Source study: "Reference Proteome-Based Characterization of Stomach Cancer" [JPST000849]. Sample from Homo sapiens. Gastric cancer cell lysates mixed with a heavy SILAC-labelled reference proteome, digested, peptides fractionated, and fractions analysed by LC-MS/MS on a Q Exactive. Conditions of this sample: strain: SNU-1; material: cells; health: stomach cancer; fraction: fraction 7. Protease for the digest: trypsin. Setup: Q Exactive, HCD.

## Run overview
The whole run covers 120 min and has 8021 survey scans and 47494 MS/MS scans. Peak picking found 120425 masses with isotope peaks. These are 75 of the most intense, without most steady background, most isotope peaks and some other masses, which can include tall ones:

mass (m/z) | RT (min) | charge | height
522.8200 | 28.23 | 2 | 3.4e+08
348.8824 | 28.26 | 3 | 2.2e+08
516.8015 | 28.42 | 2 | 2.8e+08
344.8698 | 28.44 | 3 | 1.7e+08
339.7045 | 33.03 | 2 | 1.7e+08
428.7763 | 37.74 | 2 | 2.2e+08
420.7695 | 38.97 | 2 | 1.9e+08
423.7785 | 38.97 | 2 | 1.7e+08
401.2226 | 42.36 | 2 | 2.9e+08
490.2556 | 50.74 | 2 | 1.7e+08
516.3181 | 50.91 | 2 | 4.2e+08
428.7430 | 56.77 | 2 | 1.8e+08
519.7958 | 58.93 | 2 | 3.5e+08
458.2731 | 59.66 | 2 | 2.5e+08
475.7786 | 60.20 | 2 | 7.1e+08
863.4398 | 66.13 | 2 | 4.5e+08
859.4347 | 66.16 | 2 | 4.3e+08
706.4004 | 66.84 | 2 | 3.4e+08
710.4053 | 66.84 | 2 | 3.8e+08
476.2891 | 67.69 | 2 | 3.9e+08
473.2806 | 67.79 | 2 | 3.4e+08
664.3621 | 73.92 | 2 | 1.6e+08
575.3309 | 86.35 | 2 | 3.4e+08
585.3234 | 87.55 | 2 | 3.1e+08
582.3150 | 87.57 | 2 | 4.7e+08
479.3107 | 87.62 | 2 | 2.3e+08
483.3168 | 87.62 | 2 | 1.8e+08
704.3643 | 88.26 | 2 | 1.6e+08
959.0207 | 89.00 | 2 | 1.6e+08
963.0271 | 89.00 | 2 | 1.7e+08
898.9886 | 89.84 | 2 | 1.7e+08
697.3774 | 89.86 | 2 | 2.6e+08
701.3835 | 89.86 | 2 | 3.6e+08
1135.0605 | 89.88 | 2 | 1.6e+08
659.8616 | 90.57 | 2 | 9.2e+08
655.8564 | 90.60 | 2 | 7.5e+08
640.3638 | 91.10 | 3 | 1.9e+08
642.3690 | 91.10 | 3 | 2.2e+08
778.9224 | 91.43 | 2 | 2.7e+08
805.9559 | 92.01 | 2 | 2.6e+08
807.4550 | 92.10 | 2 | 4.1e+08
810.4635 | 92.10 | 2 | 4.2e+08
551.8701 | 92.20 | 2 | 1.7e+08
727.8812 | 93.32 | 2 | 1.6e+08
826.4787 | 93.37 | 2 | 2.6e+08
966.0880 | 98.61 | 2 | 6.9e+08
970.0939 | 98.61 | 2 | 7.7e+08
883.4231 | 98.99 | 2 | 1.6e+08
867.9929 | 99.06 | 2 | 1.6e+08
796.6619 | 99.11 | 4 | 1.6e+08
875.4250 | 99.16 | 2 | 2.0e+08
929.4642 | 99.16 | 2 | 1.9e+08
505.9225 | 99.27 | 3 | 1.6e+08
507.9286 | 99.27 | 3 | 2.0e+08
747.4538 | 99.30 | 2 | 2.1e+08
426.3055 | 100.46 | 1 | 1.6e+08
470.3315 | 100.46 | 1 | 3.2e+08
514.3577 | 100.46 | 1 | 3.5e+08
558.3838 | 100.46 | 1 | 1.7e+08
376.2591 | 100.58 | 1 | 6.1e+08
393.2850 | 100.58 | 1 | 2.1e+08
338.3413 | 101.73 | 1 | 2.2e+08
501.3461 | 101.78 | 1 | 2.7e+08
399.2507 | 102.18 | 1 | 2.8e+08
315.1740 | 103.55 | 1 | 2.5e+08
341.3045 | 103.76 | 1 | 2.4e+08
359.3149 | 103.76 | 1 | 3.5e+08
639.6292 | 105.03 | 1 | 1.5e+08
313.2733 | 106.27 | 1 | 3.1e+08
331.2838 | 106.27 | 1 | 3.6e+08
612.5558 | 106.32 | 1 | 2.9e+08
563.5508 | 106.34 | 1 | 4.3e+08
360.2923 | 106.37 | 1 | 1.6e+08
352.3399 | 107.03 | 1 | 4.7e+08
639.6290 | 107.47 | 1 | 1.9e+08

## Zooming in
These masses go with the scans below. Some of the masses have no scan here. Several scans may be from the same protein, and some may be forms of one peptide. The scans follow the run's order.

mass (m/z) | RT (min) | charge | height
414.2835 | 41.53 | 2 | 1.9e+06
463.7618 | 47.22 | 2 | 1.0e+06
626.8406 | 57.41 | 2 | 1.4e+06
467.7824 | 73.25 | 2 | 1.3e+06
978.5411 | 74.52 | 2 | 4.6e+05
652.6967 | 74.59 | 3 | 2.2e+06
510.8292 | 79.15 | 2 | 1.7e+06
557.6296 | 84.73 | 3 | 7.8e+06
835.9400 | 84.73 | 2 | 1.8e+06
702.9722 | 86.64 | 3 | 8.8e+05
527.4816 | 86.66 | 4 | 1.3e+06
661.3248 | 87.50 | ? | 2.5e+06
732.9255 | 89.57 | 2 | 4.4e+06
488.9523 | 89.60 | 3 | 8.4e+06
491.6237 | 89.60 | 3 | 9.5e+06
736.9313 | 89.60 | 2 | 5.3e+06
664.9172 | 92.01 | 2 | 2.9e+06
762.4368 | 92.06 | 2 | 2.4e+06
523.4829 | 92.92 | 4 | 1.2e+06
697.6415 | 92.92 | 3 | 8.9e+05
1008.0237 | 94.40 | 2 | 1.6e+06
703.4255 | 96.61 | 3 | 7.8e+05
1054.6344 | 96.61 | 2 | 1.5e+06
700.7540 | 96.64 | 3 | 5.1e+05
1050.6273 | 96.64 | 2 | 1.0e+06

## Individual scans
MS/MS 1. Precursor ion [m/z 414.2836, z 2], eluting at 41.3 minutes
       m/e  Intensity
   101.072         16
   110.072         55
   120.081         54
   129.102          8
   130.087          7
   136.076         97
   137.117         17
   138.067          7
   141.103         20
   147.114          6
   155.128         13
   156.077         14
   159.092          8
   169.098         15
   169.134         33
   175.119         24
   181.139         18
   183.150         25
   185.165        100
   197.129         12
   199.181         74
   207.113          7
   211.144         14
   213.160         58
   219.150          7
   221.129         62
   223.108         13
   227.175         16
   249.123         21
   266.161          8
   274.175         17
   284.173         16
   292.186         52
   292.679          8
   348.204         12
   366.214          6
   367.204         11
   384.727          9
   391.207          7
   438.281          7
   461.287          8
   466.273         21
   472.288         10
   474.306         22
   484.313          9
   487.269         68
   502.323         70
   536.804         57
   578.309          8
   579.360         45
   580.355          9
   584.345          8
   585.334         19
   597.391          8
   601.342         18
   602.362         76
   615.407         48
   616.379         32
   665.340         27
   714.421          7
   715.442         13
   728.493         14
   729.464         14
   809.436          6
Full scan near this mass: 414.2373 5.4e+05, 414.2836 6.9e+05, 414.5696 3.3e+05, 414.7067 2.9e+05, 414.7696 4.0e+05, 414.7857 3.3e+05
Candidate peptides:
  VLLPLHK[+8.0142] | confident
Identified fragments: immonium H 110.072, y1-H2O 137.117, y1 155.128, a2 185.165, b2 213.160, y2-H2O 274.175, y2 292.186, int PLH 348.204, int LPLH 461.287, y4-H2O 484.313, y4 502.323, y5 615.407, y6 728.493

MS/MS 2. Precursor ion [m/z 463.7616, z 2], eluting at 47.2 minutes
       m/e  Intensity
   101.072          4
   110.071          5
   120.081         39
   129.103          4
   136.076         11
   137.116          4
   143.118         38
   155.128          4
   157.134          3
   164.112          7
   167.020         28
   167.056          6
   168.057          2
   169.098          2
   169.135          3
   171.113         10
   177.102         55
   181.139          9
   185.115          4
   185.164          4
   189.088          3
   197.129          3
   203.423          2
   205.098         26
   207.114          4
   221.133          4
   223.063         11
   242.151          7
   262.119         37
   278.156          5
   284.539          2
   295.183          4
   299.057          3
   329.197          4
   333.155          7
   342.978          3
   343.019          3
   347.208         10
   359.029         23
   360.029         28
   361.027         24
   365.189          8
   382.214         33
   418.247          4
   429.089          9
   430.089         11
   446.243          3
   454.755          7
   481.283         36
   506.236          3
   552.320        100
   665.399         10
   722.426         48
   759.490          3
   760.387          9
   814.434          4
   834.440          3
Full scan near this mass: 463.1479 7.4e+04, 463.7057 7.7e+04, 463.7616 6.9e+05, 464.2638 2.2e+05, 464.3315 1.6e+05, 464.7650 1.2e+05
Candidate peptides:
  GFGIAVSGGR[+6.0201] | confident
Identified fragments: immonium F 120.081, int GI-CO 143.118, y1-NH3 164.112, int GI 171.113, a2 177.102, y1 181.139, b2 205.098, y2-NH3 221.133, int GIA 242.151, b3 262.119, y3-NH3 278.156, y3 295.183, y4-NH3 365.189, y4 382.214, a5 418.247, b5 446.243, precursor-H2O^2 454.755, y5 481.283, y6 552.320, y7 665.399, y8 722.426

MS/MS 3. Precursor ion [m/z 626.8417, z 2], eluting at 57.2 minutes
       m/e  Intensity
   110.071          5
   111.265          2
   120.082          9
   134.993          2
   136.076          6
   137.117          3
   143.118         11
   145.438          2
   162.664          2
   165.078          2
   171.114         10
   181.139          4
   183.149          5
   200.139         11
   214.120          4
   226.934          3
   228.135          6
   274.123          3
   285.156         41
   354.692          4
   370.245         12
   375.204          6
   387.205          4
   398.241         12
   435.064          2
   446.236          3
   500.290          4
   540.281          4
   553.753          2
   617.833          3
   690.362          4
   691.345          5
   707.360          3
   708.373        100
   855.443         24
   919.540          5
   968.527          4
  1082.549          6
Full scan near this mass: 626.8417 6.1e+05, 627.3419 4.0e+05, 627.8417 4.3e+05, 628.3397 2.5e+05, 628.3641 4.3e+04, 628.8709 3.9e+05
Candidate peptides:
  AVNLFPAGTNSR[+6.0201] | confident
Identified fragments: immonium F 120.082, a2 143.118, b2 171.114, y1 181.139, int NL-CO 200.139, int VN 214.120, int NL 228.135, b3 285.156, y7^2 354.692, a4 370.245, int NLF 375.204, b4 398.241, y5 540.281, precursor-H2O^2 617.833, y7-H2O 690.362, y7-NH3 691.345, y7 708.373, y8 855.443, y9 968.527

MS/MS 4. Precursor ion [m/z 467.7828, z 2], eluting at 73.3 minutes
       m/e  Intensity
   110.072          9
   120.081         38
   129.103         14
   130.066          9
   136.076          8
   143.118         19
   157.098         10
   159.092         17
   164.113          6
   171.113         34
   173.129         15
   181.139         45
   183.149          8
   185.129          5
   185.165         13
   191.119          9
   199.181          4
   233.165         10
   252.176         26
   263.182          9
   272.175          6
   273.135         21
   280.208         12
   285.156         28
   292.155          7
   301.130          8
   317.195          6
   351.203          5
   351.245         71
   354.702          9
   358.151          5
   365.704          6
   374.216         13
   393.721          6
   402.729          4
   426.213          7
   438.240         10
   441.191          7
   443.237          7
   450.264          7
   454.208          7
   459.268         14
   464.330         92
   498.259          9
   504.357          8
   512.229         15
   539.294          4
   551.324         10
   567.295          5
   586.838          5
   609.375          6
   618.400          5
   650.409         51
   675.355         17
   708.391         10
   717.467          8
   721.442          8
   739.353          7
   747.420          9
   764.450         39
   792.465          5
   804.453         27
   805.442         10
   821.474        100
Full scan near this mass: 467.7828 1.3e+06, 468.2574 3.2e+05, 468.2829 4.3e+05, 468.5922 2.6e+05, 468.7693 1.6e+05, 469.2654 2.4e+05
Candidate peptides:
  LGNWLAVR[+6.0201] | confident
Identified fragments: a2 143.118, immonium W 159.092, y1-NH3 164.113, b2 171.113, y1 181.139, int LA 185.129, y2-NH3 263.182, int NW-CO 273.135, y2 280.208, b3 285.156, int NW 301.130, y5-NH3^2 317.195, y3 351.245, int GNW 358.151, y6-NH3^2 374.216, y7-NH3^2 402.729, b4-NH3 454.208, precursor-NH3^2 459.268, y4 464.330, b5-NH3 567.295, y5 650.409, y6-NH3 747.420, y6 764.450, y7-NH3 804.453, y7 821.474

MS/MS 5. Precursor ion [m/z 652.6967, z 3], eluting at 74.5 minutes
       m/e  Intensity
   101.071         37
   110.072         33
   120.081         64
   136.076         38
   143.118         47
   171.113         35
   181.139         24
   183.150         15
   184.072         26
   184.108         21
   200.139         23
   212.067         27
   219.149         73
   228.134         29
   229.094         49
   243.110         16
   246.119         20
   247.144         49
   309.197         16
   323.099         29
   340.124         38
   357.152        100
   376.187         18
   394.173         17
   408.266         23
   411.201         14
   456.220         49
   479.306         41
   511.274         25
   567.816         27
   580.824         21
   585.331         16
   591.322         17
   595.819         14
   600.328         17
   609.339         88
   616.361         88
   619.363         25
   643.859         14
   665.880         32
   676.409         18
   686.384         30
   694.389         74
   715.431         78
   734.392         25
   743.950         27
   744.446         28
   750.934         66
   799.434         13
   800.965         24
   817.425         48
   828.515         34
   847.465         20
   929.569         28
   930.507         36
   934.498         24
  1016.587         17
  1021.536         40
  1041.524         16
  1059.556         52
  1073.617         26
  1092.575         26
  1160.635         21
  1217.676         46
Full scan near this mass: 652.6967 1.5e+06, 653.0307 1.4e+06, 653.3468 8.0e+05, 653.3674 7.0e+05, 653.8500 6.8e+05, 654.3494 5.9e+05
Candidate peptides:
  NNQVLGIGSGSTIVHAVQR[+6.0201] | confident
Identified fragments: immonium Q 101.071, immonium H 110.072, int LG-CO 143.118, int LG 171.113, y1 181.139, int QV-CO 200.139, b2-NH3 212.067, int QV 228.134, b2 229.094, int NQ 243.110, y2 309.197, b3-NH3 340.124, b3 357.152, y3 408.266, b4 456.220, y4 479.306, y11^2 580.824, y12-H2O^2 600.328, y12^2 609.339, y5 616.361, y13^2 665.880, y14^2 694.389, y6 715.431, y15^2 750.934, y7 828.515, y8 929.569, y9 1016.587, y10 1073.617, y11 1160.635, y12 1217.676

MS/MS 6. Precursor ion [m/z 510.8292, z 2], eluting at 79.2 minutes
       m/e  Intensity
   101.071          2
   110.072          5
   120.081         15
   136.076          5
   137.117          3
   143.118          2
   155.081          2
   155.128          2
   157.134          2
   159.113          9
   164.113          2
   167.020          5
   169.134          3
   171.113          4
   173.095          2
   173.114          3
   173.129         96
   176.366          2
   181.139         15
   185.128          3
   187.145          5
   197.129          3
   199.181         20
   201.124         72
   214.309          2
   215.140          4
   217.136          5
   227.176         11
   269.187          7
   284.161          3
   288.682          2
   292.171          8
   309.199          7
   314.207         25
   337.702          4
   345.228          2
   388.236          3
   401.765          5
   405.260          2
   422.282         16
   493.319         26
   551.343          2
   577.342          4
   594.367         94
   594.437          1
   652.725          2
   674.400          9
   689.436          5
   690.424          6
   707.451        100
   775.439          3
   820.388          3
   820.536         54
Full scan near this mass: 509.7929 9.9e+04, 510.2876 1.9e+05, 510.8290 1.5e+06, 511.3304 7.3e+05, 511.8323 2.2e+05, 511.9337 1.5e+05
Candidate peptides:
  SLILTALQR[+6.0201] | confident
Identified fragments: immonium Q 101.071, int AL-CO 157.134, y1-NH3 164.113, a2 173.129, y1 181.139, int AL 185.128, int LT-CO 187.145, int LT-H2O 197.129, int LI-CO 199.181, b2 201.124, int LT 215.140, int LI 227.176, y5-H2O^2 288.682, y2-NH3 292.171, y2 309.199, b3 314.207, y6-H2O^2 345.228, y7-H2O^2 401.765, y3-NH3 405.260, y3 422.282, y4 493.319, y5-NH3 577.342, y5 594.367, y6-H2O 689.436, y6-NH3 690.424, y6 707.451, y7 820.536

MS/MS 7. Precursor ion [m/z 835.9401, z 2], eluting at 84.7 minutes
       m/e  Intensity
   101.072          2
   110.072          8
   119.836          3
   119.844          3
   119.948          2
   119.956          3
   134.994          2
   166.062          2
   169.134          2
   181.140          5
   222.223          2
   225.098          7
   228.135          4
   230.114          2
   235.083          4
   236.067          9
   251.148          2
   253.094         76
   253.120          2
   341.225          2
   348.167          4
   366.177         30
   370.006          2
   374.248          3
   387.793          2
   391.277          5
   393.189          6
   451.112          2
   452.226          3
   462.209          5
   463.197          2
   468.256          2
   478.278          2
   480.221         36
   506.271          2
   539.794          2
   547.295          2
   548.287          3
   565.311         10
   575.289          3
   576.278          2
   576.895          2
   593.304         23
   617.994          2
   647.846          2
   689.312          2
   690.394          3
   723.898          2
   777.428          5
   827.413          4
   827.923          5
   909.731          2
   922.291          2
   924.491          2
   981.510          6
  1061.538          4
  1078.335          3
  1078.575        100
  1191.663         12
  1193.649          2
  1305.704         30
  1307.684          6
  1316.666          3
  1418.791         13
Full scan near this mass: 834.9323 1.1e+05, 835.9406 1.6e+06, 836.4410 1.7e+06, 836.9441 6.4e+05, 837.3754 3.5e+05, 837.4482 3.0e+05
Candidate peptides:
  DHINLPGFSGQNPLR[+6.0201] | confident
Identified fragments: immonium Q 101.072, immonium H 110.072, y1 181.140, a2 225.098, int IN 228.135, b2-H2O 235.083, b2 253.094, b3-H2O 348.167, b3 366.177, y3-NH3 374.248, y3 391.277, a4 452.226, b4-H2O 462.209, b4-NH3 463.197, int HINL 478.278, b4 480.221, y10^2 539.794, a5 565.311, b5-H2O 575.289, b5-NH3 576.278, b5 593.304, y6 690.394, y7 777.428, precursor-NH3^2 827.413, y8 924.491, y9 981.510, y10-NH3 1061.538, y10 1078.575, y11 1191.663, y12 1305.704, y13 1418.791

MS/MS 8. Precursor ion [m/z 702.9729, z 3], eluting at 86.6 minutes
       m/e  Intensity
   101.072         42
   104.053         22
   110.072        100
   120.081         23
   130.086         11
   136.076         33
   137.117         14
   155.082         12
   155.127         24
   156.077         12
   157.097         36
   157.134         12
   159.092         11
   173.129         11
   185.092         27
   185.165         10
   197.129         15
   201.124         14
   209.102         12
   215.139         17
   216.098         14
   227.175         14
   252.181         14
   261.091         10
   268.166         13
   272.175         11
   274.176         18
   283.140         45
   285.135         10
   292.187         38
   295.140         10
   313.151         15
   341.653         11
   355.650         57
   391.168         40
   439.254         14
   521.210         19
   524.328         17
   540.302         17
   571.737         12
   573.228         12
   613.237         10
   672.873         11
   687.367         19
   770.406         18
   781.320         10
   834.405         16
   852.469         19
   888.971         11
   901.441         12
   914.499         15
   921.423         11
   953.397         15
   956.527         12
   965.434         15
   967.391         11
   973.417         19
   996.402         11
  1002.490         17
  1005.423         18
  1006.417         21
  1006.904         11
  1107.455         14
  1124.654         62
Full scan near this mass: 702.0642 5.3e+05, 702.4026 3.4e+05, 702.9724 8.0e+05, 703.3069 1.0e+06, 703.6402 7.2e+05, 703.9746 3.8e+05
Candidate peptides:
  PSQMEHAMETMM[+15.9949]FTFHK[+8.0142] | probable
  PSQMEHAMETM[+15.9949]MFTFHK[+8.0142] | unlikely
The doubt is over which residue is modified.
Identified fragments for the leading candidate: immonium Q 101.072, immonium M 104.053, immonium H 110.072, immonium F 120.081, y1-H2O 137.117, y1 155.127, a2 157.097, b2 185.092, int HA 209.102, int SQ 216.098, int ME 261.091, y2-H2O 274.176, int FH 285.135, y2 292.187, b3-H2O 295.140, b3 313.151, b6^2 355.650, b7^2 391.168, y3 439.254, b9^2 521.210, y4 540.302, b10^2 571.737, b5 573.228, y5 687.367, y6-CH4SO 770.406, b7 781.320, y6 834.405, y7-CH4SO 901.441, y15-NH3^2 953.397, y7 965.434, y8-CH4SO 1002.490, y16^2 1005.423

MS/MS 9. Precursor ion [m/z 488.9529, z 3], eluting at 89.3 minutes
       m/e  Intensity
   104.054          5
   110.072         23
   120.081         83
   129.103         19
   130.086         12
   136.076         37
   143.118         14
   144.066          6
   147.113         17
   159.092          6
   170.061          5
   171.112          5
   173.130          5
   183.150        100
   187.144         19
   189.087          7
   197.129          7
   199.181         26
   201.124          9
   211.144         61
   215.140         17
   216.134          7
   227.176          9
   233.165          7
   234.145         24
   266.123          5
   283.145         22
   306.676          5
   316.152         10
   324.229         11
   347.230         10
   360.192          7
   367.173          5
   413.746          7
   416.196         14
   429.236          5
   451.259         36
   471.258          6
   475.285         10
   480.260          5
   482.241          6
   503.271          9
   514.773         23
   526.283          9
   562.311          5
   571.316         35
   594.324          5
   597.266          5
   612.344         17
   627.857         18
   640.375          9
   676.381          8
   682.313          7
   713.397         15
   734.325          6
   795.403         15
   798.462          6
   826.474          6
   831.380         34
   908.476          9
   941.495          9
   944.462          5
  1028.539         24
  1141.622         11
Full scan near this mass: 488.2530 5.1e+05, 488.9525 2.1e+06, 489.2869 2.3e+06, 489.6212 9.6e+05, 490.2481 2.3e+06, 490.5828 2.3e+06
Candidate peptides:
  IPLLSDLTHQISK | confident
Identified fragments: immonium H 110.072, y1-H2O 129.103, y1-NH3 130.086, y1 147.113, int LS-CO 173.130, a2 183.150, int LT-CO 187.144, int LT-H2O 197.129, int LL-CO 199.181, int LS 201.124, b2 211.144, int LT 215.140, y2-H2O 216.134, int LL 227.176, y2 234.145, int HQ 266.123, y5^2 306.676, int LSD 316.152, b3 324.229, y3 347.230, int THQ 367.173, y7^2 413.746, int LLSD 429.236, y12^3 451.259, y8^2 471.258, y4 475.285, int LTHQ 480.260, y9^2 514.773, y10-H2O^2 562.311, y10^2 571.316, y5 612.344, y11^2 627.857, y12^2 676.381, y6 713.397, y7 826.474, y9 1028.539, y10 1141.622

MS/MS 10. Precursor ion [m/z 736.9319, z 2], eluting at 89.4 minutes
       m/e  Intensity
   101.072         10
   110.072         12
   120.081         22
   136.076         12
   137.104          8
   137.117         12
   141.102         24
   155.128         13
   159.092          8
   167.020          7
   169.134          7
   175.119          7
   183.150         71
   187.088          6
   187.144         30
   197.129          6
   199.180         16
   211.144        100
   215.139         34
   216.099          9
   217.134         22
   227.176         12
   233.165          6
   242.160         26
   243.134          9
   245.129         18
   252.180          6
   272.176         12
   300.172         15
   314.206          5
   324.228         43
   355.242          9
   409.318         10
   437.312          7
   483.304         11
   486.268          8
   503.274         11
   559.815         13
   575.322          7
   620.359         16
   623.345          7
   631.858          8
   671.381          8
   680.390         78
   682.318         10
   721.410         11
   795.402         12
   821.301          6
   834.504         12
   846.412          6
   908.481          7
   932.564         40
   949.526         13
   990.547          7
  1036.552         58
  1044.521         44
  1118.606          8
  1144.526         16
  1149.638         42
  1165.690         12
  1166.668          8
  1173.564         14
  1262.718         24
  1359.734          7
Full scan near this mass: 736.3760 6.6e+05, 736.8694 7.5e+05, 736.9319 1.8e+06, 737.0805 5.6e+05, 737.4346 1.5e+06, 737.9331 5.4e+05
Against scan 9, this peptide measures about 8.01 Da heavier. Recurring here: scan 9's b2 and b3. Moved by the same mass: that scan's y1 to 155.128, y2 to 242.160, y3 to 355.242, y4 to 483.304, y5 to 620.359.
Candidate peptides:
  IPLLSDLTHQISK[+8.0142] | confident
Identified fragments: immonium Q 101.072, immonium H 110.072, y1-H2O 137.117, y1 155.128, a2 183.150, int LT-CO 187.144, int LT-H2O 197.129, int LL-CO 199.180, b2 211.144, int LT 215.139, int LL 227.176, y2 242.160, int LLS 314.206, b3 324.228, y3 355.242, a4 409.318, b4 437.312, y4 483.304, b10^2 559.815, y10^2 575.322, y5 620.359, y11-NH3^2 623.345, y11^2 631.858, y12-H2O^2 671.381, y12^2 680.390, y6 721.410, y7 834.504, y8 949.526, y9 1036.552, y10 1149.638, y11 1262.718

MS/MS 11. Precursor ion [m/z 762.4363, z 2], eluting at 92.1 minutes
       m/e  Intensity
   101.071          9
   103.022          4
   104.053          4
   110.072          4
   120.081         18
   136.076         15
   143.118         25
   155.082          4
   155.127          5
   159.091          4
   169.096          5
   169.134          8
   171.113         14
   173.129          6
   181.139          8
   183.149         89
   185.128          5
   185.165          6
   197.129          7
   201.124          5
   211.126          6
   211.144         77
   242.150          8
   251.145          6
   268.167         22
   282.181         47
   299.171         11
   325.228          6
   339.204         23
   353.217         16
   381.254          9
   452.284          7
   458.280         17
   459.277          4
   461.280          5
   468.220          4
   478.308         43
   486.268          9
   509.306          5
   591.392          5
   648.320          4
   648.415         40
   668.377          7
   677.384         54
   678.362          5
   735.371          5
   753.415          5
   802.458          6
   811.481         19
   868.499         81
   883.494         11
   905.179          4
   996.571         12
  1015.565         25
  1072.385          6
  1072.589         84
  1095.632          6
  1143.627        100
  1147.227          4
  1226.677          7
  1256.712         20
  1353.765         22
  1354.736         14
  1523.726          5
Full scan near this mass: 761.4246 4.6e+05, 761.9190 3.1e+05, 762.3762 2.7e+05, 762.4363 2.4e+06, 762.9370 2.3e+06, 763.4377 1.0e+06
Candidate peptides:
  AVPLAGFGYGLPISR[+6.0201] | confident
Identified fragments: immonium F 120.081, immonium Y 136.076, a2 143.118, int VP-CO 169.134, b2 171.113, int IS-CO 173.129, y1 181.139, int PL-CO 183.149, int LA 185.128, int VP 197.129, int IS 201.124, int PL 211.144, int LAG 242.150, y2-NH3 251.145, b3 268.167, int PLA 282.181, int PLAG 339.204, b4 381.254, b5 452.284, y4-NH3 461.280, y4 478.308, int PLAGF 486.268, b6 509.306, y5 591.392, y6 648.415, y13-H2O^2 668.377, y13^2 677.384, y7 811.481, y8 868.499, y9 1015.565, y10 1072.589, b12 1143.627, b13 1256.712, y13 1353.765

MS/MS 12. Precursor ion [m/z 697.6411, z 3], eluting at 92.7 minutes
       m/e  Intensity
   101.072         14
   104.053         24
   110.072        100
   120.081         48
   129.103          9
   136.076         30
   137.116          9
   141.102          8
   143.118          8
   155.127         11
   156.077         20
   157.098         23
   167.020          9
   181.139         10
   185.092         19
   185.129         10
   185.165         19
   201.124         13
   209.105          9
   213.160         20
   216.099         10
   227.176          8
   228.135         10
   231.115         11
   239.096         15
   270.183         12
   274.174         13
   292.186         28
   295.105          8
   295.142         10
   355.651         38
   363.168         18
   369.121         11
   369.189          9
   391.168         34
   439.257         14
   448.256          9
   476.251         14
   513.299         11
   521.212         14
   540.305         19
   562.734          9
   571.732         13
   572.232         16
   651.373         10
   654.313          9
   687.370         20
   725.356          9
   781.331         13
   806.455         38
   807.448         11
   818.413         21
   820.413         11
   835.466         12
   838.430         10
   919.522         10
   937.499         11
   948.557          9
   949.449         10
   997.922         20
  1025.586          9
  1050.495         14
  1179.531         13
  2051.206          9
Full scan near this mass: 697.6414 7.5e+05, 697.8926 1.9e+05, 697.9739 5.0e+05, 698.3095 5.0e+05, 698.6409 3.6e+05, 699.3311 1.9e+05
Against scan 8, this peptide measures about 16.00 Da lighter. Recurring here: that scan's b7^2, b9^2, b10^2, y1, y2, y3, y4 and y5. Shifted by that mass: that scan's y6 to 818.413, y7 to 949.449.
Candidate peptides:
  PSQMEHAMETMMFTFHK[+8.0142] | confident
Identified fragments: immonium Q 101.072, immonium M 104.053, immonium H 110.072, immonium F 120.081, y1-H2O 137.116, y1 155.127, a2 157.098, b2 185.092, int HA 209.105, int SQ 216.099, y2-H2O 274.174, y2 292.186, b3-H2O 295.142, b6^2 355.651, b7^2 391.168, y3 439.257, b9^2 521.212, y4 540.305, b10-H2O^2 562.734, b10^2 571.732, b10^2 isotope 572.232, y5 687.370, b7 781.331, y6 818.413, y7 949.449, y8 1050.495, y9 1179.531

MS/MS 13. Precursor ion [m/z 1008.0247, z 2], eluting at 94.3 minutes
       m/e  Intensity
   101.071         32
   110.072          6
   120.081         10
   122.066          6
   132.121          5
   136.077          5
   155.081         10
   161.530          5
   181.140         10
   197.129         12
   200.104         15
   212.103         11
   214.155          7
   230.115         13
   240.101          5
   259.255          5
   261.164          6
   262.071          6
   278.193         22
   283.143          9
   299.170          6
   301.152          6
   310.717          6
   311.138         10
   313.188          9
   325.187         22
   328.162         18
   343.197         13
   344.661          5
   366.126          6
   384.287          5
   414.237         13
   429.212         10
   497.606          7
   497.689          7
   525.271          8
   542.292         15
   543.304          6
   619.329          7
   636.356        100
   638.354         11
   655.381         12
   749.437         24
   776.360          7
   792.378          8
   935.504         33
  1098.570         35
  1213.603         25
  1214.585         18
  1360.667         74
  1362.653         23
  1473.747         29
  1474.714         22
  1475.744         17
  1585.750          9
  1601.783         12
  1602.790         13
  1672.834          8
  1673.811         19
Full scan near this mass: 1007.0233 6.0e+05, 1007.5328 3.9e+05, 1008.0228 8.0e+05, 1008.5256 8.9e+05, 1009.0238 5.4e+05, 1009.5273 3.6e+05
Candidate peptides:
  LTQAQIFDYGEIPNFPR[+6.0201] | confident
Identified fragments: immonium Q 101.071, immonium F 120.081, immonium Y 136.077, y1 181.140, b2-H2O 197.129, int QA 200.104, int PN 212.103, int TQ 230.115, y2-NH3 261.164, y2 278.193, int TQA-H2O 283.143, int TQA 301.152, int AQI 313.188, b3-H2O 325.187, int QAQ 328.162, b3 343.197, b4 414.237, int TQAQ 429.212, b5-NH3 525.271, b5 542.292, y5-NH3 619.329, y5 636.356, b6-NH3 638.354, b6 655.381, y6 749.437, y8 935.504, y9 1098.570, y10 1213.603, y11 1360.667, b12-NH3 1362.653, y12 1473.747, y13 1601.783, y13 isotope 1602.790, y14 1672.834

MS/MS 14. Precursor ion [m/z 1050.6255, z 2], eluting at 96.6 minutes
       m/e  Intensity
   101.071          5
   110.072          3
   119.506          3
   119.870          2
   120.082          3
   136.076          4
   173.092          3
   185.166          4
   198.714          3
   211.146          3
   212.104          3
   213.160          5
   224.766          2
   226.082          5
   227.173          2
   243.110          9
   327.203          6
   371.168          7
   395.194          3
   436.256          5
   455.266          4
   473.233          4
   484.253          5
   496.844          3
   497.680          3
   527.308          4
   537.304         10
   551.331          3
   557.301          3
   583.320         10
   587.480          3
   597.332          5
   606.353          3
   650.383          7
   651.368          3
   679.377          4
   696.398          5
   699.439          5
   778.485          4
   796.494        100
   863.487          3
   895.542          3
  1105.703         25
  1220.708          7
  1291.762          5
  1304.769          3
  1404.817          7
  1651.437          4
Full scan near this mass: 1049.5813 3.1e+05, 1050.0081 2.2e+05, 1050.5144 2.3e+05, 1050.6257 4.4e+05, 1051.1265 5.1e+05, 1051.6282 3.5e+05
Candidate peptides:
  LVNQQLLADPLVPPQLTIK | confident
Identified fragments: immonium Q 101.071, a2 185.166, int PL 211.146, b2 213.160, int NQ 243.110, b3 327.203, int NQQ 371.168, int PPQL 436.256, b4 455.266, int NQQL 484.253, int PPQLT 537.304, b5 583.320, int PPQLTI 650.383, b6-NH3 679.377, b6 696.398, y6 699.439, y7-H2O 778.485, y7 796.494, b8-NH3 863.487, y10 1105.703, y11 1220.708, y12 1291.762, b12 1304.769

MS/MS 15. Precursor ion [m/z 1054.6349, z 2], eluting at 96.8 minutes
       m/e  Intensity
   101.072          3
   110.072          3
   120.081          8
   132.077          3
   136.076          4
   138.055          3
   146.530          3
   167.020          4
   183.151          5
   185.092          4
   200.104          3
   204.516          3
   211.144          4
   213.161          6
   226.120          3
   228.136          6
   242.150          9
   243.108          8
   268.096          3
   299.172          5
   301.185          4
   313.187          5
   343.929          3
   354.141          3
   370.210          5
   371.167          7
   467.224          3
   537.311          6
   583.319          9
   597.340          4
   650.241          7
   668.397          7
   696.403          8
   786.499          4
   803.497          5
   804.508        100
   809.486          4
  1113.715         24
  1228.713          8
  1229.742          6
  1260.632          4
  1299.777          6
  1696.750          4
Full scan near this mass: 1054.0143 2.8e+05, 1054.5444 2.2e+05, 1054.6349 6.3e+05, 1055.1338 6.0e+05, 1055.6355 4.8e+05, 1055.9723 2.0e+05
Against scan 14, this peptide measures about 8.02 Da heavier. Shared peaks include that scan's b2, b5 and b6. Shifted by that mass: scan 14's y7 to 804.508, y10 to 1113.715, y12 to 1299.777.
Candidate peptides:
  LVNQQLLADPLVPPQLTIK[+8.0142] | probable
Identified fragments: immonium Q 101.072, int PL-CO 183.151, int PL 211.144, b2 213.161, int PQ 226.120, int QL 242.150, int NQ 243.108, int QQL 370.210, int NQQ 371.167, b5 583.319, b6 696.403, y7-H2O 786.499, y7 804.508, b7 809.486, y10 1113.715, y12 1299.777

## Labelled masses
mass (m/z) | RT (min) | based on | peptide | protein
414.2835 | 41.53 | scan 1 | VLLPLHK[+8.0142] | PPP2R5D (or a close relative)
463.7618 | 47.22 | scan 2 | GFGIAVSGGR[+6.0201] | TJP2
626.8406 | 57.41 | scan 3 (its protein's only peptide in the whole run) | AVNLFPAGTNSR[+6.0201] | DNAJC2 (rests on one peptide)
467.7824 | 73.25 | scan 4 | LGNWLAVR[+6.0201] | TJP2
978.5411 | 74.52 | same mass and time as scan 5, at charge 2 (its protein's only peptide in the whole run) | NNQVLGIGSGSTIVHAVQR[+6.0201] | RPIA (rests on one peptide)
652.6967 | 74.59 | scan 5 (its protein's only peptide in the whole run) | NNQVLGIGSGSTIVHAVQR[+6.0201] | RPIA (rests on one peptide)
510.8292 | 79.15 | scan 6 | SLILTALQR[+6.0201] | IPO4
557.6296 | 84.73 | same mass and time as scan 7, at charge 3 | DHINLPGFSGQNPLR[+6.0201] | PNP
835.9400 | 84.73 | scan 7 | DHINLPGFSGQNPLR[+6.0201] | PNP
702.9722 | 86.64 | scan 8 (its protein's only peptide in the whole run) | PSQMEHAMETMM[+15.9949]FTFHK[+8.0142] (site uncertain) | S100A10 (rests on one peptide)
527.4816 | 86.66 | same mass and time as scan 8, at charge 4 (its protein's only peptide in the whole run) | PSQMEHAMETMM[+15.9949]FTFHK[+8.0142] (site uncertain) | S100A10 (rests on one peptide)
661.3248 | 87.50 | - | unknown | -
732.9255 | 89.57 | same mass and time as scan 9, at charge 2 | IPLLSDLTHQISK | PRDX4
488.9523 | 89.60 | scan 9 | IPLLSDLTHQISK | PRDX4
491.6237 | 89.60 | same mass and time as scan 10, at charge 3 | IPLLSDLTHQISK[+8.0142] | PRDX4
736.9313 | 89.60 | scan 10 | IPLLSDLTHQISK[+8.0142] | PRDX4
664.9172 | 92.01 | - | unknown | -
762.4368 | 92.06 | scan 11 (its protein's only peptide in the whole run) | AVPLAGFGYGLPISR[+6.0201] | PDK1 (rests on one peptide)
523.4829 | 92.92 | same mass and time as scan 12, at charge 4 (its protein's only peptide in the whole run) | PSQMEHAMETMMFTFHK[+8.0142] | S100A10 (rests on one peptide)
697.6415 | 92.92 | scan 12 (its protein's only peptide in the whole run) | PSQMEHAMETMMFTFHK[+8.0142] | S100A10 (rests on one peptide)
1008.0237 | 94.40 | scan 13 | LTQAQIFDYGEIPNFPR[+6.0201] | PNP
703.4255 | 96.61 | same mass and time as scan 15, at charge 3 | LVNQQLLADPLVPPQLTIK[+8.0142] | NDUFS1
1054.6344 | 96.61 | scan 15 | LVNQQLLADPLVPPQLTIK[+8.0142] | NDUFS1
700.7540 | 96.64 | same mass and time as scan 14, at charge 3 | LVNQQLLADPLVPPQLTIK | NDUFS1
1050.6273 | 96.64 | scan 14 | LVNQQLLADPLVPPQLTIK | NDUFS1

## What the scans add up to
- Scans 2 and 4: 2 peptides of Tight junction protein 2 (TJP2, Q9UDY2). These scans cover residues 43-52 and 642-649 of its 1190 residues.
- Scans 7 and 13: 2 peptides of Purine nucleoside phosphorylase (PNP, P00491). These scans cover residues 42-58 and 134-148 of its 289 residues.